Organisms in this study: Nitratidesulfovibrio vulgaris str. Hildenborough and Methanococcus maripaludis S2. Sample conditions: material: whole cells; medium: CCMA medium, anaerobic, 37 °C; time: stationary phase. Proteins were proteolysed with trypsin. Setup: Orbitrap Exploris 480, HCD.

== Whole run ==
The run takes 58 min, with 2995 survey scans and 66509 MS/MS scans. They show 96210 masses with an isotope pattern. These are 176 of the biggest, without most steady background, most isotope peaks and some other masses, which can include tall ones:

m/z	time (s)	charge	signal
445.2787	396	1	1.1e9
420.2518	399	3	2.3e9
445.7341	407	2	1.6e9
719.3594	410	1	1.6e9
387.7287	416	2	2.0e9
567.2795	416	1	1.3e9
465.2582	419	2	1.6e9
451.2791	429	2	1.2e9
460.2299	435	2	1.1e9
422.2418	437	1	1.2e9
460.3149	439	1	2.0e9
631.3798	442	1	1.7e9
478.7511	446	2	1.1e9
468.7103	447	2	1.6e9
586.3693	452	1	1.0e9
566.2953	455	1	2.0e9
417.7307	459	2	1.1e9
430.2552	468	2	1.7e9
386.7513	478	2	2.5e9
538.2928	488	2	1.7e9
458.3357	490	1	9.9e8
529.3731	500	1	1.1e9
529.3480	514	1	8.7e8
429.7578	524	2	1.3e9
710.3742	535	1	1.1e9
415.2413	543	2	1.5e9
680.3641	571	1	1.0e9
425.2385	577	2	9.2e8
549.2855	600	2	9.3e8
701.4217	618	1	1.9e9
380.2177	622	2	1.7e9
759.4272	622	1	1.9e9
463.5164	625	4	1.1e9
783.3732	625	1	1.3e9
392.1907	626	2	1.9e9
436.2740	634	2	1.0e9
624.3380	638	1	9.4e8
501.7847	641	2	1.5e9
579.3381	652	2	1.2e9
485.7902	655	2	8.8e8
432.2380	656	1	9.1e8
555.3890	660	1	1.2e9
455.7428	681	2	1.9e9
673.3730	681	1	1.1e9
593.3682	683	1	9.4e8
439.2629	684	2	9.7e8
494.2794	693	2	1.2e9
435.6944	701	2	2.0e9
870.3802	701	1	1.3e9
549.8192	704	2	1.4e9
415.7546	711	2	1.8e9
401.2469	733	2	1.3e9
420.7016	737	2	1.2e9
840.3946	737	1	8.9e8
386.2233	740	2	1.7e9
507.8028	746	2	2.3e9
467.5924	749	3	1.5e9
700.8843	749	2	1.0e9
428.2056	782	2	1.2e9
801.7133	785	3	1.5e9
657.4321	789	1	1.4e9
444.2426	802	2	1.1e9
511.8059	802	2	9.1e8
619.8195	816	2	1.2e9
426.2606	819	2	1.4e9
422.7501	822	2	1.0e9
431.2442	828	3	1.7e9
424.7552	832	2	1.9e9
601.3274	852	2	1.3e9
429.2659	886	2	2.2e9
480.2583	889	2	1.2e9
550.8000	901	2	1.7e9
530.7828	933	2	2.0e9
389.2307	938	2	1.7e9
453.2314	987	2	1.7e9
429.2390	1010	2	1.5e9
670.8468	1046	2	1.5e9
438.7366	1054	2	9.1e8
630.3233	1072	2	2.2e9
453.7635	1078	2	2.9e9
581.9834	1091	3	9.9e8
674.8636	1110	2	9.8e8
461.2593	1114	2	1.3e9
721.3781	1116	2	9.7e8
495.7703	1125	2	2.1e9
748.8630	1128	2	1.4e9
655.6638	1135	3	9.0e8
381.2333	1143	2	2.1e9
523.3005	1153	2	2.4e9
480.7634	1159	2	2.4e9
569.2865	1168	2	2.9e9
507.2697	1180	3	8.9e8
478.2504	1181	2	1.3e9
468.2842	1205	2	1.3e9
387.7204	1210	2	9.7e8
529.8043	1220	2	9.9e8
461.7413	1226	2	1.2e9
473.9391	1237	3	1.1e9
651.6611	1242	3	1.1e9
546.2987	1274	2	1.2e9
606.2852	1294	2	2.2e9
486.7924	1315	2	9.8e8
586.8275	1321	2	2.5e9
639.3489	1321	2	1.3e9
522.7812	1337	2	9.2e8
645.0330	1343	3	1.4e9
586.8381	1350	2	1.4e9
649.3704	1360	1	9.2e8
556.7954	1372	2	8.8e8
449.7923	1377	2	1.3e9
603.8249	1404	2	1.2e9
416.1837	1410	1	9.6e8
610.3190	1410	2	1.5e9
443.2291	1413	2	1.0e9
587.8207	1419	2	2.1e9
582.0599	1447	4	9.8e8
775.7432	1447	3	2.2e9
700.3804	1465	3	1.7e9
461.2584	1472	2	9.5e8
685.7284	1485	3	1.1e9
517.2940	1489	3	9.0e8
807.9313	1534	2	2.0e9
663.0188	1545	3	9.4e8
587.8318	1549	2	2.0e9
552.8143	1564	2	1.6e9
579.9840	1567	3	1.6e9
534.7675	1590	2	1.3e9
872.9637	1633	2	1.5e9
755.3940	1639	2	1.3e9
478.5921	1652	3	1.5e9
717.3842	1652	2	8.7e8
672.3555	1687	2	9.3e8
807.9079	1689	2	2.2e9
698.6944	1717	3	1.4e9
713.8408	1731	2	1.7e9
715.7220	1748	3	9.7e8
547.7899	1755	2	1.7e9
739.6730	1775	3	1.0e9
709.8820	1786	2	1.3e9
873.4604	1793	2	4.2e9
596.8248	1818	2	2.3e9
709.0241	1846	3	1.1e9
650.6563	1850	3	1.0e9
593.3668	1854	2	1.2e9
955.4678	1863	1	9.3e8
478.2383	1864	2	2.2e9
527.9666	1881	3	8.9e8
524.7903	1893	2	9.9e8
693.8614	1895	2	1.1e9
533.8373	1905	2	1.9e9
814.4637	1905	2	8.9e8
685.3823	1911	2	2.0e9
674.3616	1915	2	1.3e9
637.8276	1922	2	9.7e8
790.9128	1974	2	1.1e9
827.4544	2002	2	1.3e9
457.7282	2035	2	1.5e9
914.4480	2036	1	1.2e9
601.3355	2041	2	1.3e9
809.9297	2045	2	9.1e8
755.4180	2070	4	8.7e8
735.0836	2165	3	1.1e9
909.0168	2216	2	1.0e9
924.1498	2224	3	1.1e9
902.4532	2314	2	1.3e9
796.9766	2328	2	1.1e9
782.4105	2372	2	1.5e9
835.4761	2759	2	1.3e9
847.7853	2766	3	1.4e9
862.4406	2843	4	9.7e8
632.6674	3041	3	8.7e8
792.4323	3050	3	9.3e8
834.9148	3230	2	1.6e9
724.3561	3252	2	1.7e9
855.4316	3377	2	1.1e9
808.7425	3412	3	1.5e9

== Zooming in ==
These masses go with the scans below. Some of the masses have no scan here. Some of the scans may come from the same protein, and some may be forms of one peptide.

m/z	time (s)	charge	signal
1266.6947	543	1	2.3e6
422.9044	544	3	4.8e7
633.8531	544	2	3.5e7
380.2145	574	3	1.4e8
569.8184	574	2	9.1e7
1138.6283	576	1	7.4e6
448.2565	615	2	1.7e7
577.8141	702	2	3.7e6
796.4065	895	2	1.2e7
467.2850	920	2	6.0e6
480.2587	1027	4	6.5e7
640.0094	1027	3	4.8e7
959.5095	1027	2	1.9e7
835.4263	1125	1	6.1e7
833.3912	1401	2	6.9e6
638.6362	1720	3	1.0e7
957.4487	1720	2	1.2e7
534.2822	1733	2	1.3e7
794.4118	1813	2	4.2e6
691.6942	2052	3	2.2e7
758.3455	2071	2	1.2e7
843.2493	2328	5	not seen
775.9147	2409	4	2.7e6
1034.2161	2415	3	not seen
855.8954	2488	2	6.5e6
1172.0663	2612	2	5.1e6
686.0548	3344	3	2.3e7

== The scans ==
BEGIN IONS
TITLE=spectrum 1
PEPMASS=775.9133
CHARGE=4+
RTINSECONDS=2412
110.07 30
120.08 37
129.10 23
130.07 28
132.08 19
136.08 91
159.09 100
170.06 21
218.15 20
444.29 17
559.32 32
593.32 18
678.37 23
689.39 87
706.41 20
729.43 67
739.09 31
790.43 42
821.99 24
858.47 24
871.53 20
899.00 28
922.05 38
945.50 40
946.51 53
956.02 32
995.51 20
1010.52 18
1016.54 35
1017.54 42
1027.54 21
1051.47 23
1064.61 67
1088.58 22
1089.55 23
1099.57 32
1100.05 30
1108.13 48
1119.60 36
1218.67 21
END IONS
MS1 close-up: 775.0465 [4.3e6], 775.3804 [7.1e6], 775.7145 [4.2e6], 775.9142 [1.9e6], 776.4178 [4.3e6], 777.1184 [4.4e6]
Fragment annotation: 110.07: imm. H; 129.10: y1-18; 136.08: imm. Y; 159.09: imm. W; 218.15: y2; 593.32: b5; 678.37: y13^2; 689.39: y7; 706.41: b6; 790.43: y8; 899.00: y17^2; 956.02: y18^2; 1027.54: b9; 1099.57: b19^2; 1119.60: y11; 1218.67: y12
Leading candidate: WGLVHIYASYNNTILHVTDLTGAETIAK
Match confidence: very likely, 90%
Source protein: Small ribosomal subunit protein uS11 (rps11, Q6LXM9, Methanococcus maripaludis)
Probably co-isolated: FGMGDDRVATWAASEGIDVLGR (3+, m/z 775.05): 444.29: y4; 559.32: y5; 729.43: y7; 858.47: y8; 945.50: y9; 1016.54: y10

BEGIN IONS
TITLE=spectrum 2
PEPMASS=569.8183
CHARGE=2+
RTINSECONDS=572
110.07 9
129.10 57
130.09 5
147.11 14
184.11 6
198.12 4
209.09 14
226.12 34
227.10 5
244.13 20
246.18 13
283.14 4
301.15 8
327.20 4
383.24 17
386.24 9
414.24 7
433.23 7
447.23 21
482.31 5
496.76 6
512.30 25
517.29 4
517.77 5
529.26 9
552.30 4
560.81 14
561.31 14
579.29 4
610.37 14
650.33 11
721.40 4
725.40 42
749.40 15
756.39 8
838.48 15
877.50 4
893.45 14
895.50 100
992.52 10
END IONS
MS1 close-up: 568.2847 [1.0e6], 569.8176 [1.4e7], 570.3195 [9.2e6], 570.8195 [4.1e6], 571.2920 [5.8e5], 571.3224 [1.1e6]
Fragment annotation: 110.07: imm. H; 129.10: y1-18; 130.09: y1-17; 147.11: y1; 226.12: b2-18; 227.10: b2-17; 244.13: b2; 246.18: y2; 283.14: b3-18; 301.15: b3; 383.24: y3; 386.24: a4; 414.24: b4; 447.23: b8^2; 482.31: y4; 496.76: b9^2; 512.30: y9^2; 529.26: b5; 560.81: precursor-18^2; 561.31: precursor-17^2; 610.37: y5; 725.40: y6; 756.39: b7; 838.48: y7; 877.50: y8-18; 893.45: b8; 895.50: y8; 992.52: b9
Leading candidate: DKGIDQVHVK
Match confidence: near certain, 99%
Source protein: Small ribosomal subunit protein uS11 (rps11, Q6LXM9, Methanococcus maripaludis)

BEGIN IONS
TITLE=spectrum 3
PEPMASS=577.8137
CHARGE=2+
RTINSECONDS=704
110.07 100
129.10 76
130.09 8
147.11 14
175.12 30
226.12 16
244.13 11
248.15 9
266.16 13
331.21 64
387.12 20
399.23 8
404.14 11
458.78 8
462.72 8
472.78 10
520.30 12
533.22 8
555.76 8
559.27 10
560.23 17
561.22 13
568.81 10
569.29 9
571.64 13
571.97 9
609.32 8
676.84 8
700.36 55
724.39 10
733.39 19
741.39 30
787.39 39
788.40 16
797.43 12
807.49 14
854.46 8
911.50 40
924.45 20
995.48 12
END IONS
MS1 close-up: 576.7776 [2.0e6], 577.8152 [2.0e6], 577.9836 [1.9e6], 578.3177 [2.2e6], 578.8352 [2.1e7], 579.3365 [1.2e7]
Against scan 2, the neutral mass is about 15.99 Da heavier. Shared peaks include that scan's b2 and y1. Shifted by that mass, divided by the ion's charge: that scan's y3 to 399.23, y6 to 741.39, y7 to 854.46, y8 to 911.50, y9^2 to 520.30.
Fragment annotation: 110.07: imm. H; 129.10: y1-18; 130.09: y1-17; 147.11: y1; 226.12: b2-18; 244.13: b2; 399.23: y3; 520.30: y9^2; 568.81: precursor-18^2; 569.29: precursor-17^2; 741.39: y6; 854.46: y7; 911.50: y8
Leading candidate: DKGIDQVH(+15.99)VK
Match confidence: likely, 70%
Source protein: Small ribosomal subunit protein uS11 (rps11, Q6LXM9, Methanococcus maripaludis), if the peptide is right

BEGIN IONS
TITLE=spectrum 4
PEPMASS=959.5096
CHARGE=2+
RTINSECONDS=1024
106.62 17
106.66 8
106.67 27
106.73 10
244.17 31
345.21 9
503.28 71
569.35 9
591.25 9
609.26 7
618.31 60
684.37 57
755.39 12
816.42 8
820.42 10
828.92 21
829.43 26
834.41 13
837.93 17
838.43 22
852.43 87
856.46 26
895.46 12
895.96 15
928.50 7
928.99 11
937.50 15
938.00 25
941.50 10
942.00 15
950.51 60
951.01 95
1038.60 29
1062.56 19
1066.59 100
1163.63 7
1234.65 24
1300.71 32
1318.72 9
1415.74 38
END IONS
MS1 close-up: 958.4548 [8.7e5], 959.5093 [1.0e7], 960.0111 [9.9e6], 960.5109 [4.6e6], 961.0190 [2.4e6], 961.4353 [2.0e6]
Fragment annotation: 244.17: y2; 345.21: y3; 503.28: y5; 569.35: b5; 609.26: internal PHDGTT; 618.31: y6; 684.37: b6; 828.92: b16-18^2; 829.43: b16-18^2 iso1; 834.41: y8-18; 837.93: b16^2; 838.43: b16^2 iso1; 852.43: y8; 856.46: b8; 950.51: precursor-18^2; 951.01: precursor-18^2 iso1; 1038.60: a10; 1062.56: y10; 1066.59: b10; 1234.65: y12; 1300.71: b12; 1415.74: b13
Leading candidate: IGRIEDATPIPHDGTTPK
Match confidence: near certain, 99%
Source protein: Small ribosomal subunit protein uS11 (rps11, Q6LXM9, Methanococcus maripaludis)

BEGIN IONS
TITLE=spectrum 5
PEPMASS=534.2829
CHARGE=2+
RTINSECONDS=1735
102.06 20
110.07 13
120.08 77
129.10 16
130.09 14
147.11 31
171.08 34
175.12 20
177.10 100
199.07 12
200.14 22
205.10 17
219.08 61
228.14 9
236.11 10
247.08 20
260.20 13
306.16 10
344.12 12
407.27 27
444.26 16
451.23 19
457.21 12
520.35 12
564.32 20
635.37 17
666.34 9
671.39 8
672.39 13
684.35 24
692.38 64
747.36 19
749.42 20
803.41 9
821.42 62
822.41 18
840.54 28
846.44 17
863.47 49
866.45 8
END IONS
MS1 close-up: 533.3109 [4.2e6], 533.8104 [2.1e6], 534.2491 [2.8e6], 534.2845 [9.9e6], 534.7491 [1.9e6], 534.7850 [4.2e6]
Fragment annotation: 120.08: imm. F; 129.10: y1-18; 130.09: y1-17; 147.11: y1; 177.10: a2; 205.10: b2; 260.20: y2; 344.12: internal NND; 407.27: y3; 457.21: internal NNDI; 520.35: y4; 749.42: y6; 846.44: y7-17; 863.47: y7
Leading candidate: GFNNDIFIK
Match confidence: near certain, 99%
Source protein: ADP-ribosylglycohydrolase (DraG) homolog (MMP0622, Q6LZK5, Methanococcus maripaludis)

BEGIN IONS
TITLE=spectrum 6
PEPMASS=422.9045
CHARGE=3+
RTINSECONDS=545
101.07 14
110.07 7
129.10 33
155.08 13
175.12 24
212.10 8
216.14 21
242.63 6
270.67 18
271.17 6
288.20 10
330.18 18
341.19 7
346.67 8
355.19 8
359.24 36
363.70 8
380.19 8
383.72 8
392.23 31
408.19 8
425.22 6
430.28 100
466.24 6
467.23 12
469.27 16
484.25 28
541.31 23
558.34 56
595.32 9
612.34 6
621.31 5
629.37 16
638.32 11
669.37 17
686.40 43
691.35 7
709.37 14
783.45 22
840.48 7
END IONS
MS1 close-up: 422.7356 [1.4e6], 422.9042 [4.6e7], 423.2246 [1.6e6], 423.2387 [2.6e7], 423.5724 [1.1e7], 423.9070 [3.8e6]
Fragment annotation: 101.07: imm. Q; 155.08: internal PG; 175.12: y1; 212.10: internal NP; 216.14: b2; 242.63: b5^2; 271.17: y2-17; 288.20: y2; 330.18: b3; 346.67: b8-17^2; 355.19: b8^2; 359.24: y3; 380.19: internal PGPGA; 383.72: y8-17^2; 392.23: y8^2; 425.22: internal PGAQA; 430.28: y4; 466.24: b5-18; 467.23: b5-17; 469.27: y10^2; 484.25: b5; 541.31: y5-17; 558.34: y5; 621.31: b7-17; 629.37: y6; 638.32: b7; 669.37: y7-17; 686.40: y7; 691.35: b8-18; 709.37: b8; 783.45: y8; 840.48: y9
Leading candidate: SKNPGPGAQAAIR
Match confidence: very likely, 95%
Source protein: Small ribosomal subunit protein uS11 (rps11, Q6LXM9, Methanococcus maripaludis)

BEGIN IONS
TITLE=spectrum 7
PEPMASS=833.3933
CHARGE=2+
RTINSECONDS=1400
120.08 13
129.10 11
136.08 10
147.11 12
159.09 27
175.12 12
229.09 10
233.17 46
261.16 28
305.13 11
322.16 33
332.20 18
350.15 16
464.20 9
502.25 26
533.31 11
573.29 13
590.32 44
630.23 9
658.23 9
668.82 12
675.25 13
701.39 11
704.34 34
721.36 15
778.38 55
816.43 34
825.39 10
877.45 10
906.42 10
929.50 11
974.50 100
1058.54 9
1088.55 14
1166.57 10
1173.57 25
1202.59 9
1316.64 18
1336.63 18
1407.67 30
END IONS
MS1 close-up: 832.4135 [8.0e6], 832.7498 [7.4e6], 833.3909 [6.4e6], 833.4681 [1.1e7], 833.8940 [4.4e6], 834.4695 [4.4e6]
Fragment annotation: 129.10: y1-18; 136.08: imm. Y; 147.11: y1; 159.09: imm. W; 229.09: internal NN; 322.16: a2; 350.15: b2; 464.20: b3; 573.29: y6-17; 590.32: y6; 675.25: b5-17; 704.34: y7-17; 721.36: y7; 778.38: y8; 877.45: y9; 974.50: y10; 1088.55: y11; 1202.59: y12; 1316.64: y13
Leading candidate: WYNNNPVGMGPTSTK
Match confidence: near certain, 99%
Source protein: ADP-ribosylglycohydrolase (DraG) homolog (MMP0622, Q6LZK5, Methanococcus maripaludis)

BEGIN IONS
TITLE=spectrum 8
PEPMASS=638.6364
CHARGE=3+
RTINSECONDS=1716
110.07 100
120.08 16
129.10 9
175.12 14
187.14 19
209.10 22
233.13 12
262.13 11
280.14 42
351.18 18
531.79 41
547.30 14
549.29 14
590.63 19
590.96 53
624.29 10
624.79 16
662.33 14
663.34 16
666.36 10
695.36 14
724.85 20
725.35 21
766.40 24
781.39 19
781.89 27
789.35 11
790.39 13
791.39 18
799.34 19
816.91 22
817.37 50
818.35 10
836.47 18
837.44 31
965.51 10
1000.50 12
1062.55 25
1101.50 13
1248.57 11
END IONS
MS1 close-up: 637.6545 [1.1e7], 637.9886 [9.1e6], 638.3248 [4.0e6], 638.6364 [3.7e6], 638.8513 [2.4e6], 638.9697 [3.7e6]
Fragment annotation: 120.08: imm. F; 129.10: y1-18; 549.29: y10^2; 695.36: y6; 766.40: y7; 799.34: b7-18; 837.44: y8; 1000.50: y9
Leading candidate: NQRDESSPYAAMQAAFK
Match confidence: very likely, 90%
Source protein: Small ribosomal subunit protein uS11 (rps11, Q6LXM9, Methanococcus maripaludis)

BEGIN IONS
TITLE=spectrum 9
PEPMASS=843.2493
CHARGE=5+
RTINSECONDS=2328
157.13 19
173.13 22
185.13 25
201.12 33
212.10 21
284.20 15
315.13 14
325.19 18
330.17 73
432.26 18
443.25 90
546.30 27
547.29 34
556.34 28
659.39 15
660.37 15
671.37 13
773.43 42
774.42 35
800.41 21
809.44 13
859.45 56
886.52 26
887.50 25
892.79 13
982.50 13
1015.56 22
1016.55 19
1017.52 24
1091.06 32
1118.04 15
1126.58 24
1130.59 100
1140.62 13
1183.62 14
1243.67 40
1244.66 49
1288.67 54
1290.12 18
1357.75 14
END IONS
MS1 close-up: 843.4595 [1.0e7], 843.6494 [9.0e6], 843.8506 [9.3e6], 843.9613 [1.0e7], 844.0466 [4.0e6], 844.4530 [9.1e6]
Fragment annotation: no ion series assigned
Leading candidate: none found
Several fragments fit a peptide of similar m/z: SLELIDELNINGTVR (2+, m/z 843.46): 201.12: b2; 330.17: b3; 432.26: y4; 443.25: b4; 546.30: y5; 556.34: b5; 659.39: y6; 671.37: b6; 773.43: y7; 886.52: y8; 1015.56: y9; 1130.59: y10; 1140.62: b10

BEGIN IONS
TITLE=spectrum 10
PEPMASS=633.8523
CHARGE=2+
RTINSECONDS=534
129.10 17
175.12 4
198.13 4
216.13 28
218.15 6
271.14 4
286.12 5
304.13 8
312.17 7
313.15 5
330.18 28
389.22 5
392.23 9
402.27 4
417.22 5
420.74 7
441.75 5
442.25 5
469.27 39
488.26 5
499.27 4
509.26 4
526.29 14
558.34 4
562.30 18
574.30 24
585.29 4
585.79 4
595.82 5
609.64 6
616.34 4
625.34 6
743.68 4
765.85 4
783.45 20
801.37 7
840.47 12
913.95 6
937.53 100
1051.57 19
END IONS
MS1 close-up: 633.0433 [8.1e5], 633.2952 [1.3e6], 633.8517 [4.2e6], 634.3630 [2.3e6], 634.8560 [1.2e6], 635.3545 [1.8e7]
Same neutral mass as scan 6, in a different charge state and at about the same time. The peaks in common include that scan's b2, b3, y1, y5, y8, y8^2, y9 and y10^2.
Fragment annotation: 175.12: y1; 198.13: b2-18; 216.13: b2; 271.14: internal AQA; 312.17: b3-18; 313.15: b3-17; 330.18: b3; 392.23: y8^2; 420.74: y9^2; 469.27: y10^2; 526.29: y11^2; 558.34: y5; 625.34: precursor-17^2; 783.45: y8; 840.47: y9; 937.53: y10; 1051.57: y11
Leading candidate: SKNPGPGAQAAIR
Match confidence: near certain, 99%
Source protein: Small ribosomal subunit protein uS11 (rps11, Q6LXM9, Methanococcus maripaludis)

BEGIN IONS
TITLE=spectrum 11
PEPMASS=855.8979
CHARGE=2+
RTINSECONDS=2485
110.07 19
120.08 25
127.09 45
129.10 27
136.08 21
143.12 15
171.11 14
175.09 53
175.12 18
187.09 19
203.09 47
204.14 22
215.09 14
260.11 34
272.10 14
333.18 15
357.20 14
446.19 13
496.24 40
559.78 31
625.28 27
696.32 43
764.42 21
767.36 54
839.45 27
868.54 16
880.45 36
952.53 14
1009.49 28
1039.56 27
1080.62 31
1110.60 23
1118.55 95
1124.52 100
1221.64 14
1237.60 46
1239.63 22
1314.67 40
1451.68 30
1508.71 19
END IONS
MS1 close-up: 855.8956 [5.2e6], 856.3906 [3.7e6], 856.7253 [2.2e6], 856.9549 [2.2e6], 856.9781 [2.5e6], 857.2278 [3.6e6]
Fragment annotation: no ion series assigned
Leading candidate: no peptide assigned

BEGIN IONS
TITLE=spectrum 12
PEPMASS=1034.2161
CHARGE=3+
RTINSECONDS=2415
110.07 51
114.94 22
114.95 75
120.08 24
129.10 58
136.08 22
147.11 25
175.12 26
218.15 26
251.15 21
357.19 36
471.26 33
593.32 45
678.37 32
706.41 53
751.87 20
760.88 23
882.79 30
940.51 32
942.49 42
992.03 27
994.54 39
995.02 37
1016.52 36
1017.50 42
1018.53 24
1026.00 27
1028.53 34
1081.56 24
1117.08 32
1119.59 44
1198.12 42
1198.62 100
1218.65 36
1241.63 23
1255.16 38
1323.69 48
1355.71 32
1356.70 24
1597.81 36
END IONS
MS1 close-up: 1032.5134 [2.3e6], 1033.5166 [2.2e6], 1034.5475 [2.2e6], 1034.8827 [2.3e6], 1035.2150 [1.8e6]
Same neutral mass as scan 1, in a different charge state and at about the same time. Recurring here: scan 1's b5, b6, y2, y11, y12 and y13^2.
Fragment annotation: 110.07: imm. H; 129.10: y1-18; 136.08: imm. Y; 147.11: y1; 218.15: y2; 357.19: b3; 593.32: b5; 678.37: y13^2; 706.41: b6; 751.87: b13-17^2; 940.51: b8; 1018.53: y10; 1028.53: precursor-17^3; 1119.59: y11; 1198.12: y22^2; 1198.62: y22^2 iso1; 1218.65: y12; 1355.71: y13
Leading candidate: WGLVHIYASYNNTILHVTDLTGAETIAK
Match confidence: very likely, 90%
Source protein: Small ribosomal subunit protein uS11 (rps11, Q6LXM9, Methanococcus maripaludis)

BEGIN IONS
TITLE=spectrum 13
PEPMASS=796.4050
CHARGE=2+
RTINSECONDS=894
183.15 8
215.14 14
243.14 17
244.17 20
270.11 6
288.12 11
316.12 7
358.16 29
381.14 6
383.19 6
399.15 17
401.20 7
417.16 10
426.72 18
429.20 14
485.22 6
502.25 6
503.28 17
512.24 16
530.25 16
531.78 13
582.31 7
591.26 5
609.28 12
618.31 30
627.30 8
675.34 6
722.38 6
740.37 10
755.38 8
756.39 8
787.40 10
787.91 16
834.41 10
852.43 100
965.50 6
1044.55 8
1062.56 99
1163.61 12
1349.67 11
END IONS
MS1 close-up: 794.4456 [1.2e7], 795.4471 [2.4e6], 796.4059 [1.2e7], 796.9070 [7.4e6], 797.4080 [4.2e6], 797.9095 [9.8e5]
Against scan 4, this peptide measures about 326.21 Da lighter. Shared peaks include that scan's y2, y5, y6, y8 and y10. Shifted by that mass: scan 4's b5 to 243.14 (b2 here), b6 to 358.16 (b3 here), b8 to 530.25 (b5 here).
Fragment annotation: 215.14: a2; 243.14: b2; 244.17: y2; 270.11: internal DAT-18; 288.12: internal DAT; 316.12: internal EDA; 358.16: b3; 401.20: a4; 417.16: internal EDAT; 426.72: y8^2; 429.20: b4; 502.25: a5; 503.28: y5; 512.24: b5-18; 530.25: b5; 531.78: y10^2; 582.31: y11^2; 618.31: y6; 627.30: b6; 675.34: y13^2; 722.38: b7-18; 755.38: y7; 787.40: precursor-18^2; 834.41: y8-18; 852.43: y8; 965.50: y9; 1044.55: y10-18; 1062.56: y10; 1163.61: y11; 1349.67: y13
Leading candidate: IEDATPIPHDGTTPK
Match confidence: near certain, 99%
Source protein: Small ribosomal subunit protein uS11 (rps11, Q6LXM9, Methanococcus maripaludis)

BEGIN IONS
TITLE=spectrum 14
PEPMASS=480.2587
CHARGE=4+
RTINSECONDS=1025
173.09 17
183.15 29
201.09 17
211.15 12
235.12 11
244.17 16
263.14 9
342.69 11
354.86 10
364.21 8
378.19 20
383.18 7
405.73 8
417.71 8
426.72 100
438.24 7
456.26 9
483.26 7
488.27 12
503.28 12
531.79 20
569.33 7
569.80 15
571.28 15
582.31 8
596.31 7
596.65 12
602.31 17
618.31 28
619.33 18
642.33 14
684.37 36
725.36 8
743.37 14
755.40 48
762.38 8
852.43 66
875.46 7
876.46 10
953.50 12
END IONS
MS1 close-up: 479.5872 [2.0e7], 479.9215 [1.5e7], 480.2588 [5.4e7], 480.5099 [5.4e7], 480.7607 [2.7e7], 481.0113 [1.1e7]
The same neutral mass as scan 4, at another charge and at about the same time. The peaks in common include that scan's b6, y2, y5, y6 and y8.
Fragment annotation: 173.09: internal AT; 183.15: internal PI-28; 211.15: internal PI; 235.12: internal PH; 244.17: y2; 342.69: b6^2; 354.86: y10^3; 378.19: y7^2; 417.71: y8-18^2; 426.72: y8^2; 456.26: internal GRIE; 483.26: y9^2; 503.28: y5; 531.79: y10^2; 582.31: y11^2; 602.31: y17^3; 618.31: y6; 684.37: b6; 755.40: b7; 852.43: y8; 953.50: b9
Leading candidate: IGRIEDATPIPHDGTTPK
Match confidence: near certain, 99%
Source protein: Small ribosomal subunit protein uS11 (rps11, Q6LXM9, Methanococcus maripaludis)

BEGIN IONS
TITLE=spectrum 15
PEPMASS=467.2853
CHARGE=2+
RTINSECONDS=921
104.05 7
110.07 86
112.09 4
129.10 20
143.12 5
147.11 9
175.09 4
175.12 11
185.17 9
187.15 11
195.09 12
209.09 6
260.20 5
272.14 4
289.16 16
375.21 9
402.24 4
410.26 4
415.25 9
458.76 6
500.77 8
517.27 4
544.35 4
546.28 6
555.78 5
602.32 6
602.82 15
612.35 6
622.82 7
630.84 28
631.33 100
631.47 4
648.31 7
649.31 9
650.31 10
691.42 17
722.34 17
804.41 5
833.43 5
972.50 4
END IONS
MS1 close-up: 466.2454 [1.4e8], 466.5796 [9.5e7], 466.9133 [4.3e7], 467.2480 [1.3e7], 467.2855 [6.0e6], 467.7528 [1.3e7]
Fragment annotation: 129.10: y1-18; 147.11: y1; 260.20: y2; 272.14: b5-18^2; 410.26: y7^2; 458.76: precursor-17^2; 544.35: y5; 691.42: y6
Leading candidate: NKFNGILK
Match confidence: very likely, 85%
Source protein: ADP-ribosylglycohydrolase (DraG) homolog (MMP0622, Q6LZK5, Methanococcus maripaludis)

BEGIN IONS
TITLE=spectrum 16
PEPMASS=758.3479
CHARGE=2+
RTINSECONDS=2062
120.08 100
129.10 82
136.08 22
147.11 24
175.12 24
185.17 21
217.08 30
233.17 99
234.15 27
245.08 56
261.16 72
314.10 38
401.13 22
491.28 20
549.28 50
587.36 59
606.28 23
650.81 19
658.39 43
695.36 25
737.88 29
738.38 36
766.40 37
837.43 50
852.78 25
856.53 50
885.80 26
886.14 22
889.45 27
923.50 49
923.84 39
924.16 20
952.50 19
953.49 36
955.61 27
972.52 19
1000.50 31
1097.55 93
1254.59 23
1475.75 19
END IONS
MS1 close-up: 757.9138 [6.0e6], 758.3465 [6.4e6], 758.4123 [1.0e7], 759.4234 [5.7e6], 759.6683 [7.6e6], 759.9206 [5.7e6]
Compared with scan 8, this peptide measures about 398.21 Da lighter. The peaks in common include scan 8's y6, y7, y8, y9 and y10^2.
Fragment annotation: 120.08: imm. F; 129.10: y1-18; 136.08: imm. Y; 147.11: y1; 217.08: a2; 245.08: b2; 314.10: b3-18; 401.13: b4-18; 549.28: y10^2; 695.36: y6; 766.40: y7; 837.43: y8; 1000.50: y9; 1097.55: y10; 1254.59: y12-17
Leading candidate: DESSPYAAMQAAFK
Match confidence: near certain, 99%
Source protein: Small ribosomal subunit protein uS11 (rps11, Q6LXM9, Methanococcus maripaludis)

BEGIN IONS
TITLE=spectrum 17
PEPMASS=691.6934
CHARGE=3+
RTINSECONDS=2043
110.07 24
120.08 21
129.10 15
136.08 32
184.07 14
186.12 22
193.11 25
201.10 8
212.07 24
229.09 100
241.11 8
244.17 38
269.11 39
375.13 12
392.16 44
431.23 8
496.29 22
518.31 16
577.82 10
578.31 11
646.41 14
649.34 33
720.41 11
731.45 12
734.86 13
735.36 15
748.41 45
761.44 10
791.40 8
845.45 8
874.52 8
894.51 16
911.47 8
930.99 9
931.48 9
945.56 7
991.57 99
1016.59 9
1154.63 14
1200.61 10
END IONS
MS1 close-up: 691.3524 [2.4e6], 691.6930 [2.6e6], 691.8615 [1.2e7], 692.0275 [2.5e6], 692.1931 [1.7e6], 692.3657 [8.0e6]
Fragment annotation: no ion series assigned
Leading candidate: unassigned
Several fragments fit a peptide of similar m/z: NNYPYGLFAVPK (2+, m/z 691.86): 229.09: b2; 244.17: y2; 392.16: b3; 731.45: y7; 894.51: y8; 991.57: y9; 1154.63: y10

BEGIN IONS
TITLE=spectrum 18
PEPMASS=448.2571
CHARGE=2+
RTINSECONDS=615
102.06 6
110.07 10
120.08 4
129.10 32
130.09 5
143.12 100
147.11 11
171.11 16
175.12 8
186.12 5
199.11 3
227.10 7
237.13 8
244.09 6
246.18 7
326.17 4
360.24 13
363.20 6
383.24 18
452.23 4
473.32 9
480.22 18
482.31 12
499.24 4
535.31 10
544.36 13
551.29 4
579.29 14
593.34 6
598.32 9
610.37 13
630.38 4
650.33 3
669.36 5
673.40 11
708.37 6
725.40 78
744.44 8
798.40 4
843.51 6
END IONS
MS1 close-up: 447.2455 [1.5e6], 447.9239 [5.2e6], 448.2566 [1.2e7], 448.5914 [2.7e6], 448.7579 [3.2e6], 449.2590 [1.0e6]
Compared with scan 2, the neutral mass is about 243.12 Da lighter. The peaks in common include scan 2's y1, y2, y3, y4, y5 and y6. Shifted by that mass: that scan's b4 to 171.11 (b2 here), b8 to 650.33 (b6 here).
Fragment annotation: 110.07: imm. H; 129.10: y1-18; 130.09: y1-17; 143.12: a2; 147.11: y1; 171.11: b2; 237.13: internal VH; 244.09: internal DQ; 246.18: y2; 363.20: y6^2; 383.24: y3; 480.22: internal DQVH; 482.31: y4; 593.34: y5-17; 610.37: y5; 650.33: b6; 708.37: y6-17; 725.40: y6
Leading candidate: GIDQVHVK
Match confidence: near certain, 99%
Source protein: Small ribosomal subunit protein uS11 (rps11, Q6LXM9, Methanococcus maripaludis)

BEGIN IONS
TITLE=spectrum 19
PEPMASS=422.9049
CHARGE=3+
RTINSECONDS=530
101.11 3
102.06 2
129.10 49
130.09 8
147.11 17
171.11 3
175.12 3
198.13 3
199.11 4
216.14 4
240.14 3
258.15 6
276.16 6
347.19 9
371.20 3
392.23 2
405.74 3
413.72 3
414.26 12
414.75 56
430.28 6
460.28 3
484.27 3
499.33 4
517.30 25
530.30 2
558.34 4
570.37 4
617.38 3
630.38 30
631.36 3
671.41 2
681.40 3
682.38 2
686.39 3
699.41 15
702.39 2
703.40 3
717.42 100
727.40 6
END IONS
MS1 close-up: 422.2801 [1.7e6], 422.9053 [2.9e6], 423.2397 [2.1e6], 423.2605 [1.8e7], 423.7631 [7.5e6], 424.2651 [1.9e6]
Same precursor as scan 6 and at about the same time. Recurring here: scan 6's b2, y1, y4, y5, y7 and y8^2.
Fragment annotation: 101.11: imm. K; 175.12: y1; 198.13: b2-18; 199.11: b2-17; 216.14: b2; 392.23: y8^2; 430.28: y4; 558.34: y5; 686.39: y7
Leading candidate: SKNPGPGAQAAIR
Match confidence: very likely, 90%
Source protein: Small ribosomal subunit protein uS11 (rps11, Q6LXM9, Methanococcus maripaludis)
Probably co-isolated: KSIGLAEK (2+, m/z 423.26): 147.11: y1; 276.16: y2; 347.19: y3; 460.28: y4; 499.33: b5; 517.30: y5; 570.37: b6; 630.38: y6; 699.41: b7; 717.42: y7

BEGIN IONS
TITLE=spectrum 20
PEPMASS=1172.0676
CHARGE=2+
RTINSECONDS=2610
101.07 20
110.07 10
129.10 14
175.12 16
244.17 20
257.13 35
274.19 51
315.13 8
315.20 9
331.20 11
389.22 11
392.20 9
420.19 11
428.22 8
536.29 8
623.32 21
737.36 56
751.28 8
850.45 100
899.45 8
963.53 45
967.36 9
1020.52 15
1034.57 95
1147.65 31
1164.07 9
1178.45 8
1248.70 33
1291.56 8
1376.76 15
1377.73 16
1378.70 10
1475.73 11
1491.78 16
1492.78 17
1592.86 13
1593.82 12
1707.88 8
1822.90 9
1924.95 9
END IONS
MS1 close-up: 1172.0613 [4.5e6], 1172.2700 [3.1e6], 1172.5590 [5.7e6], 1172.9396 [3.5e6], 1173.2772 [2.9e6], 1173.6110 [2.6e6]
Fragment annotation: 101.07: a2; 175.12: y1; 257.13: b3; 274.19: y2; 389.22: y3; 392.20: a4; 420.19: b4; 536.29: y4; 623.32: y5; 737.36: y6; 850.45: y7; 963.53: y8; 967.36: b9; 1034.57: y9; 1147.65: y10; 1178.45: b11-18; 1248.70: y11; 1291.56: b12-18; 1376.76: y12; 1491.78: y13; 1492.78: y13 iso1; 1707.88: y15; 1822.90: y16
Leading candidate: AGQYTDDTDQTIAILNSFDVR
Match confidence: near certain, 99%
Source protein: ADP-ribosylglycohydrolase (DraG) homolog (MMP0622, Q6LZK5, Methanococcus maripaludis)

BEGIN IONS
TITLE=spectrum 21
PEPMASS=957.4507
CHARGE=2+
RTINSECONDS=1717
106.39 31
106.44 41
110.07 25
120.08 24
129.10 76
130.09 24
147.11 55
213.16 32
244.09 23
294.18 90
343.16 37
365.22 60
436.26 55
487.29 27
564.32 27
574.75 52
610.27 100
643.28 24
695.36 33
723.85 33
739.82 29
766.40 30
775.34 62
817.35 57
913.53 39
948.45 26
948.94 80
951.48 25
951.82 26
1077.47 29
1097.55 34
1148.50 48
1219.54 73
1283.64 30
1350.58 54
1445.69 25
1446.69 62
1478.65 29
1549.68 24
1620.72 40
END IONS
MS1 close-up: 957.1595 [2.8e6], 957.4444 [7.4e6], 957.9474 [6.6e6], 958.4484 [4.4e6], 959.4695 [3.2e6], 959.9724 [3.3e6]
Compared with scan 16, this peptide measures about 398.21 Da heavier. Shared peaks include that scan's y1, y6, y7 and y10. Shifted by that mass: that scan's b2 to 643.28 (b5 here).
Fragment annotation: 120.08: imm. F; 129.10: y1-18; 130.09: y1-17; 147.11: y1; 294.18: y2; 365.22: y3; 436.26: y4; 564.32: y5; 574.75: b10^2; 610.27: b11^2; 643.28: b5; 695.36: y6; 739.82: b13^2; 766.40: y7; 775.34: b14^2; 817.35: b7; 948.45: precursor-18^2; 948.94: precursor-17^2; 1077.47: b9; 1097.55: y10; 1148.50: b10; 1219.54: b11; 1350.58: b12; 1478.65: b13; 1549.68: b14; 1620.72: b15
Leading candidate: NQRDESSPYAAMQAAFK
Match confidence: near certain, 99%
Source protein: Small ribosomal subunit protein uS11 (rps11, Q6LXM9, Methanococcus maripaludis)

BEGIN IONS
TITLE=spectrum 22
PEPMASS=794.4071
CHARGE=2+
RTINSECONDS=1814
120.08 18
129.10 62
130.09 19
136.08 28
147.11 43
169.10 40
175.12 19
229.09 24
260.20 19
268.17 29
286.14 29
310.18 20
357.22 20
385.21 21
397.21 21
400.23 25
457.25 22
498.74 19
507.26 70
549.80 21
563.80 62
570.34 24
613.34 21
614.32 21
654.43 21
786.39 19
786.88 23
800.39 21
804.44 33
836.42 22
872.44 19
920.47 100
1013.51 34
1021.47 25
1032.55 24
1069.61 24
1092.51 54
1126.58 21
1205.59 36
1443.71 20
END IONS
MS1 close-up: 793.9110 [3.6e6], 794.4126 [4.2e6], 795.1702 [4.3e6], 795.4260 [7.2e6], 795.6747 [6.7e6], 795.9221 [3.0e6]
Fragment annotation: no ion series assigned
Leading candidate: unknown
Several fragments fit a peptide of similar m/z: RKDPSSEVNIIVPAVESGQESVKDGVFYK (4+, m/z 795.17): 147.11: y1; 310.18: y2; 400.23: b3; 613.34: y5; 800.39: b7; 1013.51: b9; 1126.58: b10; 1443.71: y13

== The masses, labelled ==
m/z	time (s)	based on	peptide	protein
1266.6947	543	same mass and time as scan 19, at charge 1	SKNPGPGAQAAIR	rps11
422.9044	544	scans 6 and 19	SKNPGPGAQAAIR	rps11
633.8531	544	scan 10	SKNPGPGAQAAIR	rps11
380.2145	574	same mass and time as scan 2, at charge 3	DKGIDQVHVK	rps11
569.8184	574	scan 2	DKGIDQVHVK	rps11
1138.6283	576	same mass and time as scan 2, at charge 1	DKGIDQVHVK	rps11
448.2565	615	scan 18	GIDQVHVK	rps11
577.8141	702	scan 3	DKGIDQVH(+15.99)VK (uncertain)	rps11, if the peptide is right
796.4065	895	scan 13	IEDATPIPHDGTTPK	rps11
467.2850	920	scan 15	NKFNGILK	ADP-ribosylglycohydrolase (DraG) homolog (Q6LZK5)
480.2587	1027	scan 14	IGRIEDATPIPHDGTTPK	rps11
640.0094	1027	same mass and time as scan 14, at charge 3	IGRIEDATPIPHDGTTPK	rps11
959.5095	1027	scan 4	IGRIEDATPIPHDGTTPK	rps11
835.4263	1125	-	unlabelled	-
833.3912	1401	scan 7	WYNNNPVGMGPTSTK	ADP-ribosylglycohydrolase (DraG) homolog (Q6LZK5)
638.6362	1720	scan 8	NQRDESSPYAAMQAAFK	rps11
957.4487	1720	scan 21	NQRDESSPYAAMQAAFK	rps11
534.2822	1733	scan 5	GFNNDIFIK	ADP-ribosylglycohydrolase (DraG) homolog (Q6LZK5)
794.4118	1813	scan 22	unlabelled	-
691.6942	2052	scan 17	unlabelled	-
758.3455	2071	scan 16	DESSPYAAMQAAFK	rps11
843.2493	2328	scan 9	unlabelled	-
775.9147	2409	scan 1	WGLVHIYASYNNTILHVTDLTGAETIAK	rps11
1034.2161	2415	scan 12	WGLVHIYASYNNTILHVTDLTGAETIAK	rps11
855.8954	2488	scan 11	unlabelled	-
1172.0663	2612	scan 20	AGQYTDDTDQTIAILNSFDVR	ADP-ribosylglycohydrolase (DraG) homolog (Q6LZK5)
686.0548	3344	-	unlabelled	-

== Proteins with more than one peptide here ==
- Scans 1, 2, 4, 6, 8, 10, 12, 13, 14, 16, 18, 19 and 21: 8 peptides of Small ribosomal subunit protein uS11 (rps11, Q6LXM9, Methanococcus maripaludis). These scans cover residues 5-32, 41-57, 64-73, 82-94 and 103-120 of its 124 residues. Scan 3 may belong here too.
- Scans 5, 7, 15 and 20: 4 peptides of ADP-ribosylglycohydrolase (DraG) homolog (MMP0622, Q6LZK5, Methanococcus maripaludis). These scans cover residues 48-85 and 90-104 of its 302 residues.